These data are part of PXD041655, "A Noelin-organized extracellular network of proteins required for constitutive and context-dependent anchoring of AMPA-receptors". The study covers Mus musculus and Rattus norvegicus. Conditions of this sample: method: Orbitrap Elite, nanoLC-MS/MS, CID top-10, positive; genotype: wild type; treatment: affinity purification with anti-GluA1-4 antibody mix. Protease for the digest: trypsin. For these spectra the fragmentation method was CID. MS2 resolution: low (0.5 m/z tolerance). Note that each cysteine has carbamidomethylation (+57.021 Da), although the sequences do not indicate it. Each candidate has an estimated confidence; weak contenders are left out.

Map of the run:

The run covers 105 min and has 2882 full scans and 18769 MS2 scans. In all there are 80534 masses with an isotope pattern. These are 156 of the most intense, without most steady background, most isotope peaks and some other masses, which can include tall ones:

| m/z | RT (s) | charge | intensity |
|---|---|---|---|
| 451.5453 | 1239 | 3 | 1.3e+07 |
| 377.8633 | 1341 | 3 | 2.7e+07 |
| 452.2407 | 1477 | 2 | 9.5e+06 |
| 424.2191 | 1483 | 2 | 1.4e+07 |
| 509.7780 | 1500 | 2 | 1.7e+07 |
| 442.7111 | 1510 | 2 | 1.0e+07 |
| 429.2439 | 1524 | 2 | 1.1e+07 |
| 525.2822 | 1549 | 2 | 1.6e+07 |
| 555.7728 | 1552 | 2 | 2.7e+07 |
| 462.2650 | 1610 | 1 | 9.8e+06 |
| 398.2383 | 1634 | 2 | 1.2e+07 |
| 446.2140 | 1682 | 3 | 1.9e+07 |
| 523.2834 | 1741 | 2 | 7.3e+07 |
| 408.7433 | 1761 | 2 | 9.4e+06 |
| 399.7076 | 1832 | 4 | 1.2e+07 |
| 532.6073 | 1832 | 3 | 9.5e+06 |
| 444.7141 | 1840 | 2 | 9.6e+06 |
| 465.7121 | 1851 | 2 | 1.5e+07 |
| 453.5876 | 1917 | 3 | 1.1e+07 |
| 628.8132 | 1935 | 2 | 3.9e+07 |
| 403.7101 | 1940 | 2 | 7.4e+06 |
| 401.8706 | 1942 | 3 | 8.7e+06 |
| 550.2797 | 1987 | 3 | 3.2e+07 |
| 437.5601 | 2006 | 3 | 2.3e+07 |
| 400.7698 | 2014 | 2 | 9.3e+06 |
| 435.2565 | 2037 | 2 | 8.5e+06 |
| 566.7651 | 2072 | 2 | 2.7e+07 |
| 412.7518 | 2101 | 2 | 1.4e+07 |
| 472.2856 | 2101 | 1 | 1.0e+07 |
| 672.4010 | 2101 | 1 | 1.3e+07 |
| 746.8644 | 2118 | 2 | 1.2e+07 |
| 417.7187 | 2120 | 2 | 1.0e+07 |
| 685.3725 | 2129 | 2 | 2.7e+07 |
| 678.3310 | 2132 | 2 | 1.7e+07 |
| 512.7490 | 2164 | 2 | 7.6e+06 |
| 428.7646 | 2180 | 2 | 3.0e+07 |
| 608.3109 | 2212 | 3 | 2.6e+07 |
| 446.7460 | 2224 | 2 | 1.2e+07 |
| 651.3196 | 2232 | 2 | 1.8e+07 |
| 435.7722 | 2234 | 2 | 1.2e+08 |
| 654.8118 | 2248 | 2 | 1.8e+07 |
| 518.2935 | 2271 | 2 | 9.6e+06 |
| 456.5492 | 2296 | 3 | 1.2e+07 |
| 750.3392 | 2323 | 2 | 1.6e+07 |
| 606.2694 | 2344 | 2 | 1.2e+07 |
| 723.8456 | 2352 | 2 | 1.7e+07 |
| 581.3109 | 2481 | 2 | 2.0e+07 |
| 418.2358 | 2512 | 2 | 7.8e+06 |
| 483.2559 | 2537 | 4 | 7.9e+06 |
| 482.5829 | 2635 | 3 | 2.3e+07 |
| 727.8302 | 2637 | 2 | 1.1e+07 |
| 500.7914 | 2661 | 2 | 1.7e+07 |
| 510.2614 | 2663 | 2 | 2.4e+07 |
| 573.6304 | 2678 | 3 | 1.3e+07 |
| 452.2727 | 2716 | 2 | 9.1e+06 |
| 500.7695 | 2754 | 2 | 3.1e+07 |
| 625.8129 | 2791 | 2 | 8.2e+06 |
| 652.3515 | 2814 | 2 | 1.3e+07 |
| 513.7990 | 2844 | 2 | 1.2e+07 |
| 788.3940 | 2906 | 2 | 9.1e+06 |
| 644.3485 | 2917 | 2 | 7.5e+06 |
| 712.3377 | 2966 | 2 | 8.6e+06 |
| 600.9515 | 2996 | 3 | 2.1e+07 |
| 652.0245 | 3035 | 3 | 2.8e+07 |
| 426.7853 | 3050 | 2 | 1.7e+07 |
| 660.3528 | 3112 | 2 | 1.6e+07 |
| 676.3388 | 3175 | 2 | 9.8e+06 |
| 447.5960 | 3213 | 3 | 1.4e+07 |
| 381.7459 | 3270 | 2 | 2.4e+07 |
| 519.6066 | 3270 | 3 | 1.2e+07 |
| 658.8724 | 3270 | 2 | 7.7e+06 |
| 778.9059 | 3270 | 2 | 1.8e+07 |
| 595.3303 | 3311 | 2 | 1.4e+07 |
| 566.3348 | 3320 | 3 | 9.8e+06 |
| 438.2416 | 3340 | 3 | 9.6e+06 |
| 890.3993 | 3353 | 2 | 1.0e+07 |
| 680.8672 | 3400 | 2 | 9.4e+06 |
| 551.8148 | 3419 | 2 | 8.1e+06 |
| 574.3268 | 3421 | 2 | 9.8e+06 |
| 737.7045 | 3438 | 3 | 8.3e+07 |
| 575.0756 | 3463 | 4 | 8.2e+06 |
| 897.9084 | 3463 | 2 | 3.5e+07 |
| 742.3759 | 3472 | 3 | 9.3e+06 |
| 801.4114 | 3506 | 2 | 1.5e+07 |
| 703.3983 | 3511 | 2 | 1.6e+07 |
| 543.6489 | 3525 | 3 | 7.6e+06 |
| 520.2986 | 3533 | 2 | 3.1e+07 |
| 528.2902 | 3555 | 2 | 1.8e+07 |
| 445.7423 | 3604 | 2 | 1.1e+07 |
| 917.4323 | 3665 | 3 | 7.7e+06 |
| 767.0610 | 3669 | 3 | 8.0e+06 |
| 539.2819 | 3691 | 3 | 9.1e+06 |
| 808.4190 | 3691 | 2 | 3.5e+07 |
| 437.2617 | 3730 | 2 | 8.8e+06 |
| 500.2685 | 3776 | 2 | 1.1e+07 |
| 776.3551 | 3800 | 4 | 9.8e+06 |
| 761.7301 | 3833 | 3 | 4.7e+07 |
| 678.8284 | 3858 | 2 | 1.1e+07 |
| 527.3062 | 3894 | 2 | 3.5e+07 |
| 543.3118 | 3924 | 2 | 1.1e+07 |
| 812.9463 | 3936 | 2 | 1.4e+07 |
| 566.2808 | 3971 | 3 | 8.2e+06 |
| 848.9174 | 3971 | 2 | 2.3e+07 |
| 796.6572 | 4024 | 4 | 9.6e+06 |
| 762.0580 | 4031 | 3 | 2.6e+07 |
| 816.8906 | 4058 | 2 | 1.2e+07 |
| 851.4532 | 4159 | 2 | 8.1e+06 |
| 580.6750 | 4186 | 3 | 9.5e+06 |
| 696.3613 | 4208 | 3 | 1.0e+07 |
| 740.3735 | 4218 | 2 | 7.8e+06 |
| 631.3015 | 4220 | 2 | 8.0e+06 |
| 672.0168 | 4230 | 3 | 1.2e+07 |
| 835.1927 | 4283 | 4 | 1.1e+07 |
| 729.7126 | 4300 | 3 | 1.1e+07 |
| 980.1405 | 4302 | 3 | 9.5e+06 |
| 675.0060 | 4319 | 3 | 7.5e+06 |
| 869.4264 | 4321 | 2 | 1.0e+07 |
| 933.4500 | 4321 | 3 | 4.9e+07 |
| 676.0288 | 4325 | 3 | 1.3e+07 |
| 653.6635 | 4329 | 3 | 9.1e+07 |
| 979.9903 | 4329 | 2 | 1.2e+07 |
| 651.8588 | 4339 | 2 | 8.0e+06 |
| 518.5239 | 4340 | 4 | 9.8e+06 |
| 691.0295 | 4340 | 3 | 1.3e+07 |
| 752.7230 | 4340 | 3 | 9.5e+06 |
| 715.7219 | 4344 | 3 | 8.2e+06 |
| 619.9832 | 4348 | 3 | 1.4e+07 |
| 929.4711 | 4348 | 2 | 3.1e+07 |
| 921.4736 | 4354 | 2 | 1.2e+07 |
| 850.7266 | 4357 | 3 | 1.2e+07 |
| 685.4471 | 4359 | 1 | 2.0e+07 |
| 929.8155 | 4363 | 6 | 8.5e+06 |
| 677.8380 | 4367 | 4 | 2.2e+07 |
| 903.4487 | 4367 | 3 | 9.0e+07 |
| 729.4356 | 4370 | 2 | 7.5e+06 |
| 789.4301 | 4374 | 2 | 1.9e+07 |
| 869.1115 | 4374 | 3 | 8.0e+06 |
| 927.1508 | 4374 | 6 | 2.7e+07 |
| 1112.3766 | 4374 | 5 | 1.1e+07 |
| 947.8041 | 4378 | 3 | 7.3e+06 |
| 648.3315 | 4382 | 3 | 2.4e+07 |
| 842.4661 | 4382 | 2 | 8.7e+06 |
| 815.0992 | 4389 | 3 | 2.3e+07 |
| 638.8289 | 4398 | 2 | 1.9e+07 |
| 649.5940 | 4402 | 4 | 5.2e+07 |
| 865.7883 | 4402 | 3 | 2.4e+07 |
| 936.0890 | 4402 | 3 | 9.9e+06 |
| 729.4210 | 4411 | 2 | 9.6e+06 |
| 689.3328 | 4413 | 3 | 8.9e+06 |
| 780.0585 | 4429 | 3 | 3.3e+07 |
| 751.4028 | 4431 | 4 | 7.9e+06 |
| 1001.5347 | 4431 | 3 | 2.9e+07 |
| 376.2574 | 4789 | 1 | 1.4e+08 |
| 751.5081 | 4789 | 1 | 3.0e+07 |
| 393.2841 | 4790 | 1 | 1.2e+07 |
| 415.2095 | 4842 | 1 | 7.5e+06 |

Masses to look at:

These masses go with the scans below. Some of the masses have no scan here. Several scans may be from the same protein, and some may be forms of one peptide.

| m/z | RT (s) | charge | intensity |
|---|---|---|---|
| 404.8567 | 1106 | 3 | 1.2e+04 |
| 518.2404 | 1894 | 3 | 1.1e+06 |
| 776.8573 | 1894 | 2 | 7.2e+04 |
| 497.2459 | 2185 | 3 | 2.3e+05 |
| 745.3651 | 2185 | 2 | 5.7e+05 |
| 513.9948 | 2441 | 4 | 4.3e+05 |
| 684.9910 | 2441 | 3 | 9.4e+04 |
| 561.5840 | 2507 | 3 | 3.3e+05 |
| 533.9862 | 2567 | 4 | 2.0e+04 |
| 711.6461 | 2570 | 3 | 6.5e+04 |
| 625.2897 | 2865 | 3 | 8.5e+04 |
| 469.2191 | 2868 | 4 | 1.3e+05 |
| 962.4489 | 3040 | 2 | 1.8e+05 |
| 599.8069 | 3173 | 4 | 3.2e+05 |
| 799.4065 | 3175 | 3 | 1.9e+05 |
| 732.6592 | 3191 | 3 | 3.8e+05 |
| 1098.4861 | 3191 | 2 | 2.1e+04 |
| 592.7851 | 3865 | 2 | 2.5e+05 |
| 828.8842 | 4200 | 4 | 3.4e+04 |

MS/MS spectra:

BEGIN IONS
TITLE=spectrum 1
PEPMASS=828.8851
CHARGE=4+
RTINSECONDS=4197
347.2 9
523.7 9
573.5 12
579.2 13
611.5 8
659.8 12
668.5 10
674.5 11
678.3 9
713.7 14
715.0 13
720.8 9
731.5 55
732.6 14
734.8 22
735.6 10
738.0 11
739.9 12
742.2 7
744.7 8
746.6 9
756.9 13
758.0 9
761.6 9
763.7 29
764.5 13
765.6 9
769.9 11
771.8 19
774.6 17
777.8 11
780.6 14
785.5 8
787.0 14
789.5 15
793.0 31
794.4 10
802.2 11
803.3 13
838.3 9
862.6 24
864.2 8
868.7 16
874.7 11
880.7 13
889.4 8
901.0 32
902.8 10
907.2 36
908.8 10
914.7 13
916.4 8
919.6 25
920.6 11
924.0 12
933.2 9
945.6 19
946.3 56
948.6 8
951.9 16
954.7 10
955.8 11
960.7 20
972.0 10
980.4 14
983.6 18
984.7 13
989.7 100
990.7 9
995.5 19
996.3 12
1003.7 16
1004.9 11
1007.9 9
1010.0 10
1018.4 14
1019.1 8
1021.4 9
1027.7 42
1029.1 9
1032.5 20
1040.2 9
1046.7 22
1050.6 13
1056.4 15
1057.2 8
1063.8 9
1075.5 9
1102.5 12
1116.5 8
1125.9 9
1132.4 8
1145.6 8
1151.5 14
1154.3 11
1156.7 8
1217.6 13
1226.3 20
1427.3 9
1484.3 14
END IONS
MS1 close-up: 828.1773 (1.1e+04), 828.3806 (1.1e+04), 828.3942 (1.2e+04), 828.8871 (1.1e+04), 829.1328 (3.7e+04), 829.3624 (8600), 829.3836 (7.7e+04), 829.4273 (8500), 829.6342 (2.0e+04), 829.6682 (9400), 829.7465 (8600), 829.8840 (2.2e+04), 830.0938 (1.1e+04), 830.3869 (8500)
What it could be:
  EAESCDCLQGFQLTHSLGGGTGSGMGTLLISK with an M+1 precursor - 55%
  EAESCDCLQGFQ(deam)LTHSLGGGTGSGMGTLLISK - 15%
  EAESCDCLQ(deam)GFQLTHSLGGGTGSGMGTLLISK - 15%
From: Tubulin beta-4B chain (Tubb4b, P68372) (or a close relative)
Peaks accounted for, assuming the first: 347.2 y3, 573.5 y5, 674.5 y6, 731.5 y7, 732.6 y7 13C, 862.6 y8, 919.6 y9, 920.6 y9 13C, 1063.8 y11, 1075.5 b9-H2O, 1132.4 b10-H2O

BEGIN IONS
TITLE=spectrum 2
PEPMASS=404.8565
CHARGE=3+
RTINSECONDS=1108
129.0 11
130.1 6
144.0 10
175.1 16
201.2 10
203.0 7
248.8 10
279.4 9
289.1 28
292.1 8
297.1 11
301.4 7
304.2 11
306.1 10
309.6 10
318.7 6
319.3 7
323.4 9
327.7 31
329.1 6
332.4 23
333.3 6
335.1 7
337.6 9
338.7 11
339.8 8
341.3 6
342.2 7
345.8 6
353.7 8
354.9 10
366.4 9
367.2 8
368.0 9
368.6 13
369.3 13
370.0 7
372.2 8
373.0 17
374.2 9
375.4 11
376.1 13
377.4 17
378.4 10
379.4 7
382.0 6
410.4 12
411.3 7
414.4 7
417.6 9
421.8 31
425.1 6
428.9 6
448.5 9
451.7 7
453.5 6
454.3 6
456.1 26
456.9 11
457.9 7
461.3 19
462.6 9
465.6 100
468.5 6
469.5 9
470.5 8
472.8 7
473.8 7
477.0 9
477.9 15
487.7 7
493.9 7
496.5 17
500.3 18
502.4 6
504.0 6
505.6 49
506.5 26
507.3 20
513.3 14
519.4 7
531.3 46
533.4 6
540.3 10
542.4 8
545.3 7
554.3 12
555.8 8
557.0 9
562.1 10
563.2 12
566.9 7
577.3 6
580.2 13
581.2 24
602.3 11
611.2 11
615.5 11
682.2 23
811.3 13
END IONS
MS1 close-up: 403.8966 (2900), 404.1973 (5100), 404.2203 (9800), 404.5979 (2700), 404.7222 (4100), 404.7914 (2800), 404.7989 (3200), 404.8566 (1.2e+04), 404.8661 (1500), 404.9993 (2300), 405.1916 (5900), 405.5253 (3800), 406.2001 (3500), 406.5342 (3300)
What it could be:
  SS(fo)AHEAAELNR - 70%
  S(fo)SAHEAAELNR - 10%
  (fo)-SSAHEAAELNR - 10%
Localization is not certain.
From: Germ cell-specific gene 1-like protein (Gsg1l, D3Z7H4)
Peaks accounted for, assuming the first: 175.1 y1, 203.0 b2, 289.1 y2, 306.1 b6++, 337.6 y6++ or y9+++, 462.6 b9++, 505.6 y9++, 531.3 y4, 563.2 y10++, 602.3 y5, 611.2 b6, 682.2 b7, 811.3 b8

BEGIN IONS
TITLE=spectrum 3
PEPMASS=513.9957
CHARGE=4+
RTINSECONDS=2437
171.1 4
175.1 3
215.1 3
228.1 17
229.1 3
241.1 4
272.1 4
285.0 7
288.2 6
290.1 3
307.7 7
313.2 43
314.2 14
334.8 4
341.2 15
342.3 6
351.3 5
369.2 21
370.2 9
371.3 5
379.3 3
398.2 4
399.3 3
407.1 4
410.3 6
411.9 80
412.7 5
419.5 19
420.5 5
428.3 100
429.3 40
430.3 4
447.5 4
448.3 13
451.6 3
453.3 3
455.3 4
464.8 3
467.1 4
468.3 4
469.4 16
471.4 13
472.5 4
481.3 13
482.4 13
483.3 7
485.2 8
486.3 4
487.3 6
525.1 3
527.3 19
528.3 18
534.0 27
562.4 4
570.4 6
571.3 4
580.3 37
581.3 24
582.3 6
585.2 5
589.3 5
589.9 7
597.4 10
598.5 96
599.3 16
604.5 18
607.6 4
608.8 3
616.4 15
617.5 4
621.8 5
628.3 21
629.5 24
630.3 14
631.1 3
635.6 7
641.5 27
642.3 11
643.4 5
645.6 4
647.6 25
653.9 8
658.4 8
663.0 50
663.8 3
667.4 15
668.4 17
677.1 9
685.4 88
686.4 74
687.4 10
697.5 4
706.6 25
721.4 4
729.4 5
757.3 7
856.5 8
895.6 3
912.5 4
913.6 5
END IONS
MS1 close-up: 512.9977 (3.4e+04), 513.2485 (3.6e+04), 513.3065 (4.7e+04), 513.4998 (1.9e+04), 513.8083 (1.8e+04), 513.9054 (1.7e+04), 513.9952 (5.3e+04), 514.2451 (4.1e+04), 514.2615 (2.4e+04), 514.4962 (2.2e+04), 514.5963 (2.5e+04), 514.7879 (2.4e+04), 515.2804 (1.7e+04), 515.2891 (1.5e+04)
What it could be:
  IEKGDVSEEEDFRLACR - 99%
From: Germ cell-specific gene 1-like protein (Gsg1l, D3Z7H4)
Peaks accounted for: 175.1 y1, 411.9 y6++, 428.3 b4, 429.3 b4 13C, 469.4 y7++, 471.4 y11+++, 485.2 b9-H2O++, 534.0 y8++, 598.5 y9++, 604.5 y15+++, 616.4 b11++, 647.6 y16+++, 658.4 y5-NH3, 663.0 y10++, 706.6 y11++, 729.4 b7

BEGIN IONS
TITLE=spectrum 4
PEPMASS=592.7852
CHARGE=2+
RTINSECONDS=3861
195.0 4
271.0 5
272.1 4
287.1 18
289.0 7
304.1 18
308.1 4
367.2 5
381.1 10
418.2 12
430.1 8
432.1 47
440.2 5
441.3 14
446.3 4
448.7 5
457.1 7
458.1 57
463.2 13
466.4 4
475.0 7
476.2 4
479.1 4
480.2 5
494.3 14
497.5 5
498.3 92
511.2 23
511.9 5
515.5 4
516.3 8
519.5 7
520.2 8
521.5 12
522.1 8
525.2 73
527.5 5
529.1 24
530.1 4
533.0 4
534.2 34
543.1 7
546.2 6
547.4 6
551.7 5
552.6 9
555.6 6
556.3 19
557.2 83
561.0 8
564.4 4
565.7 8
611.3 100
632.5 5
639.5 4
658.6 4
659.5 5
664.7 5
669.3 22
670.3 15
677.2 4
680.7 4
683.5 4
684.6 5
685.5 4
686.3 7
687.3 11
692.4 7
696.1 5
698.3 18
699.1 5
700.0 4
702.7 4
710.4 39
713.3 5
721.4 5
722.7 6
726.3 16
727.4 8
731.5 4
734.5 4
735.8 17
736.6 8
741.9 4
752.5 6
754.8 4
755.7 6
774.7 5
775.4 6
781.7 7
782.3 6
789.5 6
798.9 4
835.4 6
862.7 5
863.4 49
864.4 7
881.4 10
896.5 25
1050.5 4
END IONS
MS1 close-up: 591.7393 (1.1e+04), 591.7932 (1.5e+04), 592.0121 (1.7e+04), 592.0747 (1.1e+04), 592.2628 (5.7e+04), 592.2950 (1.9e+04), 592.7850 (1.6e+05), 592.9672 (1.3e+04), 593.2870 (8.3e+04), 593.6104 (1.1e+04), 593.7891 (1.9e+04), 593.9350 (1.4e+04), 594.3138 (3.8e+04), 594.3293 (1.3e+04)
What it could be:
  QCWVLGHWV - 99%
From: Germ cell-specific gene 1-like protein (Gsg1l, D3Z7H4)
Peaks accounted for: 271.0 b2-H2O, 289.0 b2, 304.1 y2, 441.3 y3, 457.1 b3-H2O, 458.1 b3-NH3, 498.3 y4, 529.1 y8++, 534.2 b8++, 556.3 b4-H2O, 557.2 b4-NH3, 611.3 y5, 669.3 b5-H2O, 687.3 b5, 710.4 y6, 726.3 b6-H2O, 863.4 b7-H2O, 881.4 b7, 896.5 y7, 1050.5 b8-NH3

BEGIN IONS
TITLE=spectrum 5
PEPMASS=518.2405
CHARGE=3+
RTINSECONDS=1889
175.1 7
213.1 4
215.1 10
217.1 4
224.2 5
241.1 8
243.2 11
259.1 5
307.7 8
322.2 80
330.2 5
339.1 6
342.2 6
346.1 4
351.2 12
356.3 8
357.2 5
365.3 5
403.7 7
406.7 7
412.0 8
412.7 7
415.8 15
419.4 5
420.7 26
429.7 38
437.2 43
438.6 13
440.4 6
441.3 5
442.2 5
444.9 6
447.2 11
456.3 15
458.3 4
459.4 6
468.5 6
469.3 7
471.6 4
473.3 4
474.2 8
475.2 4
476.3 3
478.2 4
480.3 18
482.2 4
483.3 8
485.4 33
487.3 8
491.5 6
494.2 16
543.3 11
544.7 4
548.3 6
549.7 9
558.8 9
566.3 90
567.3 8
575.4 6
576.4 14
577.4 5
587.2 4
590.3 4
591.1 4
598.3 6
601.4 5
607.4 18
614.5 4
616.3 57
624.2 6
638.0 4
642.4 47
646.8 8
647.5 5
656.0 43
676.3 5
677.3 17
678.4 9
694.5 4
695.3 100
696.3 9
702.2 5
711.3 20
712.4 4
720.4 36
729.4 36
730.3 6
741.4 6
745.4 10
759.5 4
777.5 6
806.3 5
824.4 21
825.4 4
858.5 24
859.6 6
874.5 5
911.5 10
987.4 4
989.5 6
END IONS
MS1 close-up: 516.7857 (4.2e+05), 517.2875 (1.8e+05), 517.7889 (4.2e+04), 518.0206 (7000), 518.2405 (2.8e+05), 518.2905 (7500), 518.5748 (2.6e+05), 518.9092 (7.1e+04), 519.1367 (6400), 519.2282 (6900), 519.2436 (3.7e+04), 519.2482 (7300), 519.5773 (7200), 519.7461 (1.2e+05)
Compared with scan 3, the neutral mass is about 500.25 Da lighter. Recurring here: scan 3's b7, b11++ and y1. Moved by the same mass, divided by the ion's charge: that scan's y10++ to 412.7 (y6++ here), y11++ to 456.3 (y7++ here).
What it could be:
  IEKGDVSEEEDFR - 99%
From: Germ cell-specific gene 1-like protein (Gsg1l, D3Z7H4)
Peaks accounted for: 175.1 y1, 215.1 a2, 243.2 b2, 322.2 y2, 412.7 y6++, 420.7 b8-H2O++, 429.7 b8++, 437.2 y3, 447.2 y7-H2O++, 456.3 y7++, 485.4 b9-H2O++, 494.2 b9++, 543.3 b5, 548.3 y4-H2O, 558.8 b10++, 566.3 y4, 567.3 y4 13C, 607.4 b11-H2O++, 616.3 b11++, 642.4 b6, 656.0 y11++, 677.3 y5-H2O, 678.4 y5-H2O 13C, 695.3 y5, 696.3 y5 13C, 711.3 y12-H2O++ or b7-H2O, 720.4 y12++, 729.4 b7, 730.3 b7 13C, 824.4 y6, 825.4 y6 13C, 858.5 b8, 859.6 b8 13C, 911.5 y7, 987.4 b9

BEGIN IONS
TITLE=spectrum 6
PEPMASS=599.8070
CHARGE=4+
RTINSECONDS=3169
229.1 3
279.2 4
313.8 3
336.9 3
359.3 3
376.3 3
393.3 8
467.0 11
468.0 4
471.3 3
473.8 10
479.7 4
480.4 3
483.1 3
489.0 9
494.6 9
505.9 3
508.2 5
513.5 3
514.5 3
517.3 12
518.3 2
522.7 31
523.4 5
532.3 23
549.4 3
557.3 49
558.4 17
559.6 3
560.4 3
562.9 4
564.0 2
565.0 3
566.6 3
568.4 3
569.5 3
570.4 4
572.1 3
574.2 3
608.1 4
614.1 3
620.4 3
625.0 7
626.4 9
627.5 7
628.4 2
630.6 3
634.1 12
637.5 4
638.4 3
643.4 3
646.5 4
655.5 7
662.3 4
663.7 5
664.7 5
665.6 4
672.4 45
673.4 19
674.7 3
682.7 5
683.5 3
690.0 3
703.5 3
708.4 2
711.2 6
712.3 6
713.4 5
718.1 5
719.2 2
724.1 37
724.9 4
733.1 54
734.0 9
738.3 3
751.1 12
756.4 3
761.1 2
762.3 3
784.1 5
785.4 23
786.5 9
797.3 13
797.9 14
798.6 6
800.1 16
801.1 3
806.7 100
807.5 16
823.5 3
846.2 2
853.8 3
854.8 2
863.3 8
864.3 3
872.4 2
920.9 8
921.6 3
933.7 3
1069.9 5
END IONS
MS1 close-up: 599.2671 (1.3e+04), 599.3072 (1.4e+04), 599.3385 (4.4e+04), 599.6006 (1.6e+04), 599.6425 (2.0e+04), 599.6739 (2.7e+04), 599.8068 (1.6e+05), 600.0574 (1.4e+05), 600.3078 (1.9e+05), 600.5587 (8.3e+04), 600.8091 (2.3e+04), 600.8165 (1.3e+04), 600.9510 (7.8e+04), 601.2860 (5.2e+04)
What it could be:
  KVFEQGYREEPTFIDPEAIK - 99%
From: Germ cell-specific gene 1-like protein (Gsg1l, D3Z7H4)
Peaks accounted for: 467.0 y8++, 489.0 b12+++, 517.3 y9++, 557.3 y5, 558.4 y5 13C, 634.1 b10++, 672.4 y6, 673.4 y6 13C, 724.1 y18+++ or b12-H2O++, 733.1 b12++, 785.4 y7, 786.5 y7 13C, 806.7 b13++, 920.9 b15++

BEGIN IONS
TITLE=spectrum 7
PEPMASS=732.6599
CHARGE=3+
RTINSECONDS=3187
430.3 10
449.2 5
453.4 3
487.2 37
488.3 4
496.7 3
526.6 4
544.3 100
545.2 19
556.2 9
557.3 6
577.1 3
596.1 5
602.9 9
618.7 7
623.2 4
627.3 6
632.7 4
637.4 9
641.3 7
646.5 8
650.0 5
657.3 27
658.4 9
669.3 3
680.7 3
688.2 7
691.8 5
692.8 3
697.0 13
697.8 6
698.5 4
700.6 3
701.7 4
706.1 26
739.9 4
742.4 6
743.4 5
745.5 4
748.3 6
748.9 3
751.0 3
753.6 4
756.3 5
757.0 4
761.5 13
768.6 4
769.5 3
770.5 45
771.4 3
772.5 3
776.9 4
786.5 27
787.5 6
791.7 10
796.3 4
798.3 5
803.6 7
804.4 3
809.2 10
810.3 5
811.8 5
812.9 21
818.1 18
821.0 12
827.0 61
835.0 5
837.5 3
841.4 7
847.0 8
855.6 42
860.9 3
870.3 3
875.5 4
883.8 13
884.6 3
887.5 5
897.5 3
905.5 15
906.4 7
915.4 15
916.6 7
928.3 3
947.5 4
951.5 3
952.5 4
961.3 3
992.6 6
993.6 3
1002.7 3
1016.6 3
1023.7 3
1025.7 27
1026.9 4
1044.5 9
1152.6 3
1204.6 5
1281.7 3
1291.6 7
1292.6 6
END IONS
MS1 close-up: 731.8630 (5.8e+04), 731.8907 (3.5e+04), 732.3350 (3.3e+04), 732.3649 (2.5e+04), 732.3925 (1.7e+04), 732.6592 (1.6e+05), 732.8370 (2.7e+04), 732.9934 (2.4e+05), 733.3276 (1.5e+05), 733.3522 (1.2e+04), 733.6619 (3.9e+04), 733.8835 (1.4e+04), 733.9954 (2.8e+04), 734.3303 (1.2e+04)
What it could be:
  FHTGIWYSCEEELGGPGEK - 99%
From: Germ cell-specific gene 1-like protein (Gsg1l, D3Z7H4)
Peaks accounted for: 430.3 y4, 487.2 y5, 488.3 y5 13C, 544.3 y6, 545.2 y6 13C, 556.2 b5, 602.9 y11++, 637.4 y12-H2O++, 657.3 y7, 658.4 y7 13C, 697.0 b11-H2O++, 706.1 b11++, 742.4 b6, 761.5 b12-H2O++, 770.5 b12++, 786.5 y8, 787.5 y8 13C, 818.1 b13-H2O++, 821.0 y14++, 827.0 b13++, 855.6 b14++, 883.8 b15++, 905.5 b7, 906.4 b7 13C, 915.4 y9, 916.6 y9 13C, 1025.7 b18++, 1044.5 y10

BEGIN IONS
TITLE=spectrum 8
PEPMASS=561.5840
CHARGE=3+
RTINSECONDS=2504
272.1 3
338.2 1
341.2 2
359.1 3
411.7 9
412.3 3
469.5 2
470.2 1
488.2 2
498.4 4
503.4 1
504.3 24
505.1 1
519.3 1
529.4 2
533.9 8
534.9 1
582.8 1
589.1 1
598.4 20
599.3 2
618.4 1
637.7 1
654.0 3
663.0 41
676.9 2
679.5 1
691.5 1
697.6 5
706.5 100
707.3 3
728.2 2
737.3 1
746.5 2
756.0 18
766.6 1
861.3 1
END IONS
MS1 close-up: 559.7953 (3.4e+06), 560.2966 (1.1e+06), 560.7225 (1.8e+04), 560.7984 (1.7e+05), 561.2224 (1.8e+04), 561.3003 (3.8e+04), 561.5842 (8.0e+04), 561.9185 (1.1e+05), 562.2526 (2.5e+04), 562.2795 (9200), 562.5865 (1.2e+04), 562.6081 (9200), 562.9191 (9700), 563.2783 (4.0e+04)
Compared with scan 3, this peptide measures about 370.22 Da lighter. The peaks in common include that scan's y6++, y7++, y8++, y9++, y10++ and y11++. Moved by the same mass: that scan's b7 to 359.1 (b4 here).
What it could be:
  GDVSEEEDFRLACR - 99%
From: Germ cell-specific gene 1-like protein (Gsg1l, D3Z7H4)
Peaks accounted for: 272.1 b3, 341.2 b4-H2O, 359.1 b4, 411.7 y6++, 469.5 y7++, 488.2 b5, 504.3 y12+++, 533.9 y8++, 598.4 y9++, 663.0 y10++, 706.5 y11++, 756.0 y12++, 861.3 b8

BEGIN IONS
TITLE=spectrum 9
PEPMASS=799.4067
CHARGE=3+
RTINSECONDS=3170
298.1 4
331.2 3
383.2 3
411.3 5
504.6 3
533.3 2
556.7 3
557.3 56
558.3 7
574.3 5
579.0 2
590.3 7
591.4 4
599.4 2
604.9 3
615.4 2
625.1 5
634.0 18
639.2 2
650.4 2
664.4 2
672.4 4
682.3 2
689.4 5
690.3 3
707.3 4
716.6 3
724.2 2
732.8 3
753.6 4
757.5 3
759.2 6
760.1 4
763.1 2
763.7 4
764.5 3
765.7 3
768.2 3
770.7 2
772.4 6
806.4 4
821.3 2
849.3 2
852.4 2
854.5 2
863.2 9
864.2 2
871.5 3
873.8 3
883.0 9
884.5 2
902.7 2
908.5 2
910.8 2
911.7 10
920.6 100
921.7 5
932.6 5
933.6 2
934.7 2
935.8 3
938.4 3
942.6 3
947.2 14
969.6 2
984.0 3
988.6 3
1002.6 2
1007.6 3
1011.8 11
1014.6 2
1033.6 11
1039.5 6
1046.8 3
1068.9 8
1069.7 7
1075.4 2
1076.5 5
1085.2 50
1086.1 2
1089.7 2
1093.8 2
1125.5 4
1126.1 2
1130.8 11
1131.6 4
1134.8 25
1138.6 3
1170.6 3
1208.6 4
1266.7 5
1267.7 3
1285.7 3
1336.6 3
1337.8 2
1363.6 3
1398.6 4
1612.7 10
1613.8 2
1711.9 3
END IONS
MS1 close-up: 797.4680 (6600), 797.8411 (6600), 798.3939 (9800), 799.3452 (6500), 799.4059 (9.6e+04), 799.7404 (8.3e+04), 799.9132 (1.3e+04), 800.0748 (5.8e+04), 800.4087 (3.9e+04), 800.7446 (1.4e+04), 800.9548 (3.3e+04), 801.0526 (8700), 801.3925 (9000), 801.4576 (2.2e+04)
Same neutral mass as scan 6, in a different charge state and at about the same time. The peaks in common include that scan's b10++, b15++ and y5.
What it could be:
  KVFEQGYREEPTFIDPEAIK - 99%
From: Germ cell-specific gene 1-like protein (Gsg1l, D3Z7H4)
Peaks accounted for: 331.2 y3, 557.3 y5, 558.3 y5 13C, 615.4 b5-NH3, 634.0 b10++, 689.4 b6, 852.4 b7, 863.2 b14++, 883.0 y15++, 911.7 b15-H2O++, 920.6 b15++, 932.6 y8, 933.6 y8 13C, 947.2 y16++, 1011.8 y17++, 1033.6 y9, 1068.9 b18++, 1085.2 y18++, 1130.8 y10, 1131.6 y10 13C, 1134.8 y19++, 1266.7 b10, 1267.7 b10 13C, 1363.6 b11

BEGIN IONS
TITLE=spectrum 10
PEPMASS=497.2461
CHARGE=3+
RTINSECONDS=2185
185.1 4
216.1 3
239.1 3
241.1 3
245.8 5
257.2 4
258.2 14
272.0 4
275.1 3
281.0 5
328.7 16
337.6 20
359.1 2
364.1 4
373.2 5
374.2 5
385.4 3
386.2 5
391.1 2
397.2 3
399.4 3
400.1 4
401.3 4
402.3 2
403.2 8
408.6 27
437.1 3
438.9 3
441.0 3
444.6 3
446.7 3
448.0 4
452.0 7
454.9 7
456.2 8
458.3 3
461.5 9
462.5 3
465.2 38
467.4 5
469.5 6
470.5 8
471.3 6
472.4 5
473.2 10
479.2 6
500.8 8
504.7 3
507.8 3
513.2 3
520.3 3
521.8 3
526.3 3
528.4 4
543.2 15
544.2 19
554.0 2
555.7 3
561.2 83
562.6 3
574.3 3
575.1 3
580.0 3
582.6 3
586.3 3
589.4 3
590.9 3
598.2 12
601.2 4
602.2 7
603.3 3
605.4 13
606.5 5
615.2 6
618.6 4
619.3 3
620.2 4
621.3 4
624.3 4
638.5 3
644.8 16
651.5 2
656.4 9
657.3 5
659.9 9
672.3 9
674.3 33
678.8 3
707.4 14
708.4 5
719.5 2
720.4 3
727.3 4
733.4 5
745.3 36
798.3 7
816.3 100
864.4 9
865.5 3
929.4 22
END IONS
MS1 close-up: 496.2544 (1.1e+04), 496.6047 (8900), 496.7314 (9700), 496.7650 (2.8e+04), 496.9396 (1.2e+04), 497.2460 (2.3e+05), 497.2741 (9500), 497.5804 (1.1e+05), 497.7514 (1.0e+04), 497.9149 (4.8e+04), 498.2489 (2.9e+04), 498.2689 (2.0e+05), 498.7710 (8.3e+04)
What it could be:
  (pyro)-QKQDDFALASQQK - 99%
From: 3-ketoacyl-CoA thiolase A, peroxisomal (Acaa1a, Q921H8)
Peaks accounted for: 258.2 y2-NH3, 275.1 y2, 328.7 y6-H2O++, 337.6 y6++, 403.2 y3, 408.6 b7++, 456.2 b8-H2O++, 465.2 b8++, 473.2 y4-NH3, 500.8 b9++, 543.2 y5-H2O, 544.2 b10++ or y5-NH3, 561.2 y5, 598.2 b5, 672.3 b12++, 674.3 y6, 745.3 b6 or y7, 816.3 b7, 929.4 b8

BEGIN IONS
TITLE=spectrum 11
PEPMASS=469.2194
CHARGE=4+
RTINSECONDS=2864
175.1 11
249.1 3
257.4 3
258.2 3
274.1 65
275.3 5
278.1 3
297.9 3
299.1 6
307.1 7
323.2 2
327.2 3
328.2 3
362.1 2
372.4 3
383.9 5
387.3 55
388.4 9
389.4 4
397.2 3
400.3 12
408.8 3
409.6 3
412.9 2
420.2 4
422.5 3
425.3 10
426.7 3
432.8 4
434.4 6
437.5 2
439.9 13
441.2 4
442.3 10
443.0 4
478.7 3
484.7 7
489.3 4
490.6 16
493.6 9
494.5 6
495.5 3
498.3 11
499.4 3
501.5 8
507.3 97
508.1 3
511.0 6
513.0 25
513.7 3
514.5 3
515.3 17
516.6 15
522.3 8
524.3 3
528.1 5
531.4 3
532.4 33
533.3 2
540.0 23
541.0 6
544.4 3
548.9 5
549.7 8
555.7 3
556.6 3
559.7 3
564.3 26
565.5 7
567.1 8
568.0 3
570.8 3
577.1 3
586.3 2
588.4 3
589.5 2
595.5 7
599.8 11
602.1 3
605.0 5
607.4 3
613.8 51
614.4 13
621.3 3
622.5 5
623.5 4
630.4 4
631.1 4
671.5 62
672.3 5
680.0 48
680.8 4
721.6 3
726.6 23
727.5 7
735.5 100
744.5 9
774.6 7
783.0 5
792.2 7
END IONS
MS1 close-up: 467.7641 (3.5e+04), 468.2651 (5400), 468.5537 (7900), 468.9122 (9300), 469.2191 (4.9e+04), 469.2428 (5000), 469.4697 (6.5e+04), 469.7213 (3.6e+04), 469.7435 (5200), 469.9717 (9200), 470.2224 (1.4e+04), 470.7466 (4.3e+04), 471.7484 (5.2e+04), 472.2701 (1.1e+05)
What it could be:
  EPFFHGHDNYDQLVR - 90%
From: Casein kinase II subunit alpha (Csnk2a1, Q60737)
Peaks accounted for: 175.1 y1, 274.1 y2, 387.3 y3, 388.4 y3 13C, 498.3 y4-NH3, 499.4 y4-NH3 13C, 515.3 y4, 532.4 b9-H2O++, 599.8 y10-H2O++, 613.8 b10-H2O++, 671.5 b11-H2O++, 680.0 b11++, 735.5 b12-H2O++, 744.5 b12++

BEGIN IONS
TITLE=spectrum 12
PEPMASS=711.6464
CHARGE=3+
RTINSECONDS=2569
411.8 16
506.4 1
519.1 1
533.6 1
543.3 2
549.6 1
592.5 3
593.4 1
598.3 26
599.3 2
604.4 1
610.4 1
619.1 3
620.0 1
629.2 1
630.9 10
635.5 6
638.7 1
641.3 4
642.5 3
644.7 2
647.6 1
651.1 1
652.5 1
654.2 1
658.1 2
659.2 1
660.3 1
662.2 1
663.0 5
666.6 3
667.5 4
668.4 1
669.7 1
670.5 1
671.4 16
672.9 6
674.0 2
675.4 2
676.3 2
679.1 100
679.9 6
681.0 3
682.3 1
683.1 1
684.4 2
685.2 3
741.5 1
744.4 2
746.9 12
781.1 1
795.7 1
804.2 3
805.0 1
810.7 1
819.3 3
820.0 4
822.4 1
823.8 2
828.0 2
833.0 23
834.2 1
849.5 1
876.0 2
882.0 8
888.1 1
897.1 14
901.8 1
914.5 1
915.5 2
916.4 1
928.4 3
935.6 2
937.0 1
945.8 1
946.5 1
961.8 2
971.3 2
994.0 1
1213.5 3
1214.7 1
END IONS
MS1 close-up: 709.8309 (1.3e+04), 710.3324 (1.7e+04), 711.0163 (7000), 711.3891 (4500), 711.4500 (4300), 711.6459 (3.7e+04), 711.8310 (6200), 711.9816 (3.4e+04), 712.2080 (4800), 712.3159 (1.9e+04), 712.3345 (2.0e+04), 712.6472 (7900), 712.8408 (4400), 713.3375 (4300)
Compared with scan 3, this peptide measures about 79.96 Da heavier. Shared peaks include scan 3's y6++, y9++ and y10++. Moved by the same mass, divided by the ion's charge: scan 3's y15+++ to 630.9.
What it could be:
  IEKGDVS(ph)EEEDFRLACR - 95%
From: Germ cell-specific gene 1-like protein (Gsg1l, D3Z7H4)
Peaks accounted for: 411.8 y6++, 543.3 b5, 598.3 y9++, 630.9 y15+++, 663.0 y10++, 675.4 y5, 679.1 precursor-H3PO4+++, 833.0 y14-H3PO4++, 882.0 y14++, 897.1 y15-H3PO4++, 1213.5 b11-H3PO4, 1214.7 b11-H3PO4 13C

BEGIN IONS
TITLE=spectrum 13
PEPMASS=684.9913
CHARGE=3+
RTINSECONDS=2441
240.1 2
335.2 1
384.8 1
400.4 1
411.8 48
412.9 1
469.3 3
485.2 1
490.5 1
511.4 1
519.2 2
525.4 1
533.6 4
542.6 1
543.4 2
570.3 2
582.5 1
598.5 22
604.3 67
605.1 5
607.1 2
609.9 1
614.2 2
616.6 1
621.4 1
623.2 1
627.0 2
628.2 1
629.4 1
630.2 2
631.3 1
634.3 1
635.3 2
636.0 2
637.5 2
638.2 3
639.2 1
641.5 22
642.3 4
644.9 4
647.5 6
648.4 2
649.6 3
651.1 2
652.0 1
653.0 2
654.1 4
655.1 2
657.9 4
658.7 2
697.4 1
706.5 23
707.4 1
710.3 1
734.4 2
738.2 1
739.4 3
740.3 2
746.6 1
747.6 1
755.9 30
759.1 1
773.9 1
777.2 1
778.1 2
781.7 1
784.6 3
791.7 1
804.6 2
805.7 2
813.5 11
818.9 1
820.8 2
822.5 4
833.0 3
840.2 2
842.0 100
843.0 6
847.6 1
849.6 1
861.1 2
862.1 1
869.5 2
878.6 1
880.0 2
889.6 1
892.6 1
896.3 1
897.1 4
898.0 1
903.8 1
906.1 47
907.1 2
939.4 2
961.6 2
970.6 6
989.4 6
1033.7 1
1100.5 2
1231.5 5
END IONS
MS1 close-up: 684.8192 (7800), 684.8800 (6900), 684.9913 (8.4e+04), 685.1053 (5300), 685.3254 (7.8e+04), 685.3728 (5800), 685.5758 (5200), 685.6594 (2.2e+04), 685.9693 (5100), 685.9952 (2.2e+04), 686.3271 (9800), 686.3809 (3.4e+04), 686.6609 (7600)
Same neutral mass as scan 3, at another charge and at about the same time. The peaks in common include that scan's y6++, y7++, y8++, y9++, y11++, y15+++ and y16+++.
What it could be:
  IEKGDVSEEEDFRLACR - 99%
From: Germ cell-specific gene 1-like protein (Gsg1l, D3Z7H4)
Peaks accounted for: 411.8 y6++, 469.3 y7++, 519.2 y4, 533.6 y8++, 598.5 y9++, 604.3 y15+++, 641.5 y16-H2O+++, 647.5 y16+++, 706.5 y11++, 755.9 y12++, 813.5 y13++, 822.5 y6, 833.0 y14-H2O++, 842.0 y14++, 906.1 y15++, 961.6 y16-H2O++, 970.6 y16++, 1231.5 b11

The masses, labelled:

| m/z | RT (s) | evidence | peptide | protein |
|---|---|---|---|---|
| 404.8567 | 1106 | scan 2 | SS(fo)AHEAAELNR (site uncertain) | Gsg1l |
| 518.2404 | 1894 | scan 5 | IEKGDVSEEEDFR | Gsg1l |
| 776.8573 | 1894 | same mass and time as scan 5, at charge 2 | IEKGDVSEEEDFR | Gsg1l |
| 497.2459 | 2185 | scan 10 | (pyro)-QKQDDFALASQQK | Acaa1a |
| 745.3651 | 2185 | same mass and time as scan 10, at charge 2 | (pyro)-QKQDDFALASQQK | Acaa1a |
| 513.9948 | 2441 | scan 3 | IEKGDVSEEEDFRLACR | Gsg1l |
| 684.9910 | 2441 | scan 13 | IEKGDVSEEEDFRLACR | Gsg1l |
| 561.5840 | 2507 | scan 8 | GDVSEEEDFRLACR | Gsg1l |
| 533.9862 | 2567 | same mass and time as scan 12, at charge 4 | IEKGDVS(ph)EEEDFRLACR | Gsg1l |
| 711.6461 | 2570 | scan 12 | IEKGDVS(ph)EEEDFRLACR | Gsg1l |
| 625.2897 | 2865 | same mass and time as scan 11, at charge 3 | EPFFHGHDNYDQLVR | Csnk2a1 |
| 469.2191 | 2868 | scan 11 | EPFFHGHDNYDQLVR | Csnk2a1 |
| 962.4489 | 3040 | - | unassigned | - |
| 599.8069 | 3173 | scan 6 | KVFEQGYREEPTFIDPEAIK | Gsg1l |
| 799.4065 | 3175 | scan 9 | KVFEQGYREEPTFIDPEAIK | Gsg1l |
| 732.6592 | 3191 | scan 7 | FHTGIWYSCEEELGGPGEK | Gsg1l |
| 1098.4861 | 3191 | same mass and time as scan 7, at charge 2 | FHTGIWYSCEEELGGPGEK | Gsg1l |
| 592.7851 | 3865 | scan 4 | QCWVLGHWV | Gsg1l |
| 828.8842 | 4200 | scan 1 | EAESCDCLQGFQLTHSLGGGTGSGMGTLLISK with an M+1 precursor (modification uncertain) | Tubb4b (or a close relative) |

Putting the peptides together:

- Scans 2, 3, 4, 5, 6, 7, 8, 9, 12 and 13: 7 peptides of Germ cell-specific gene 1-like protein (Gsg1l, D3Z7H4). These scans cover residues 91-109, 243-262, 268-284 and 303-322 of its 322 residues.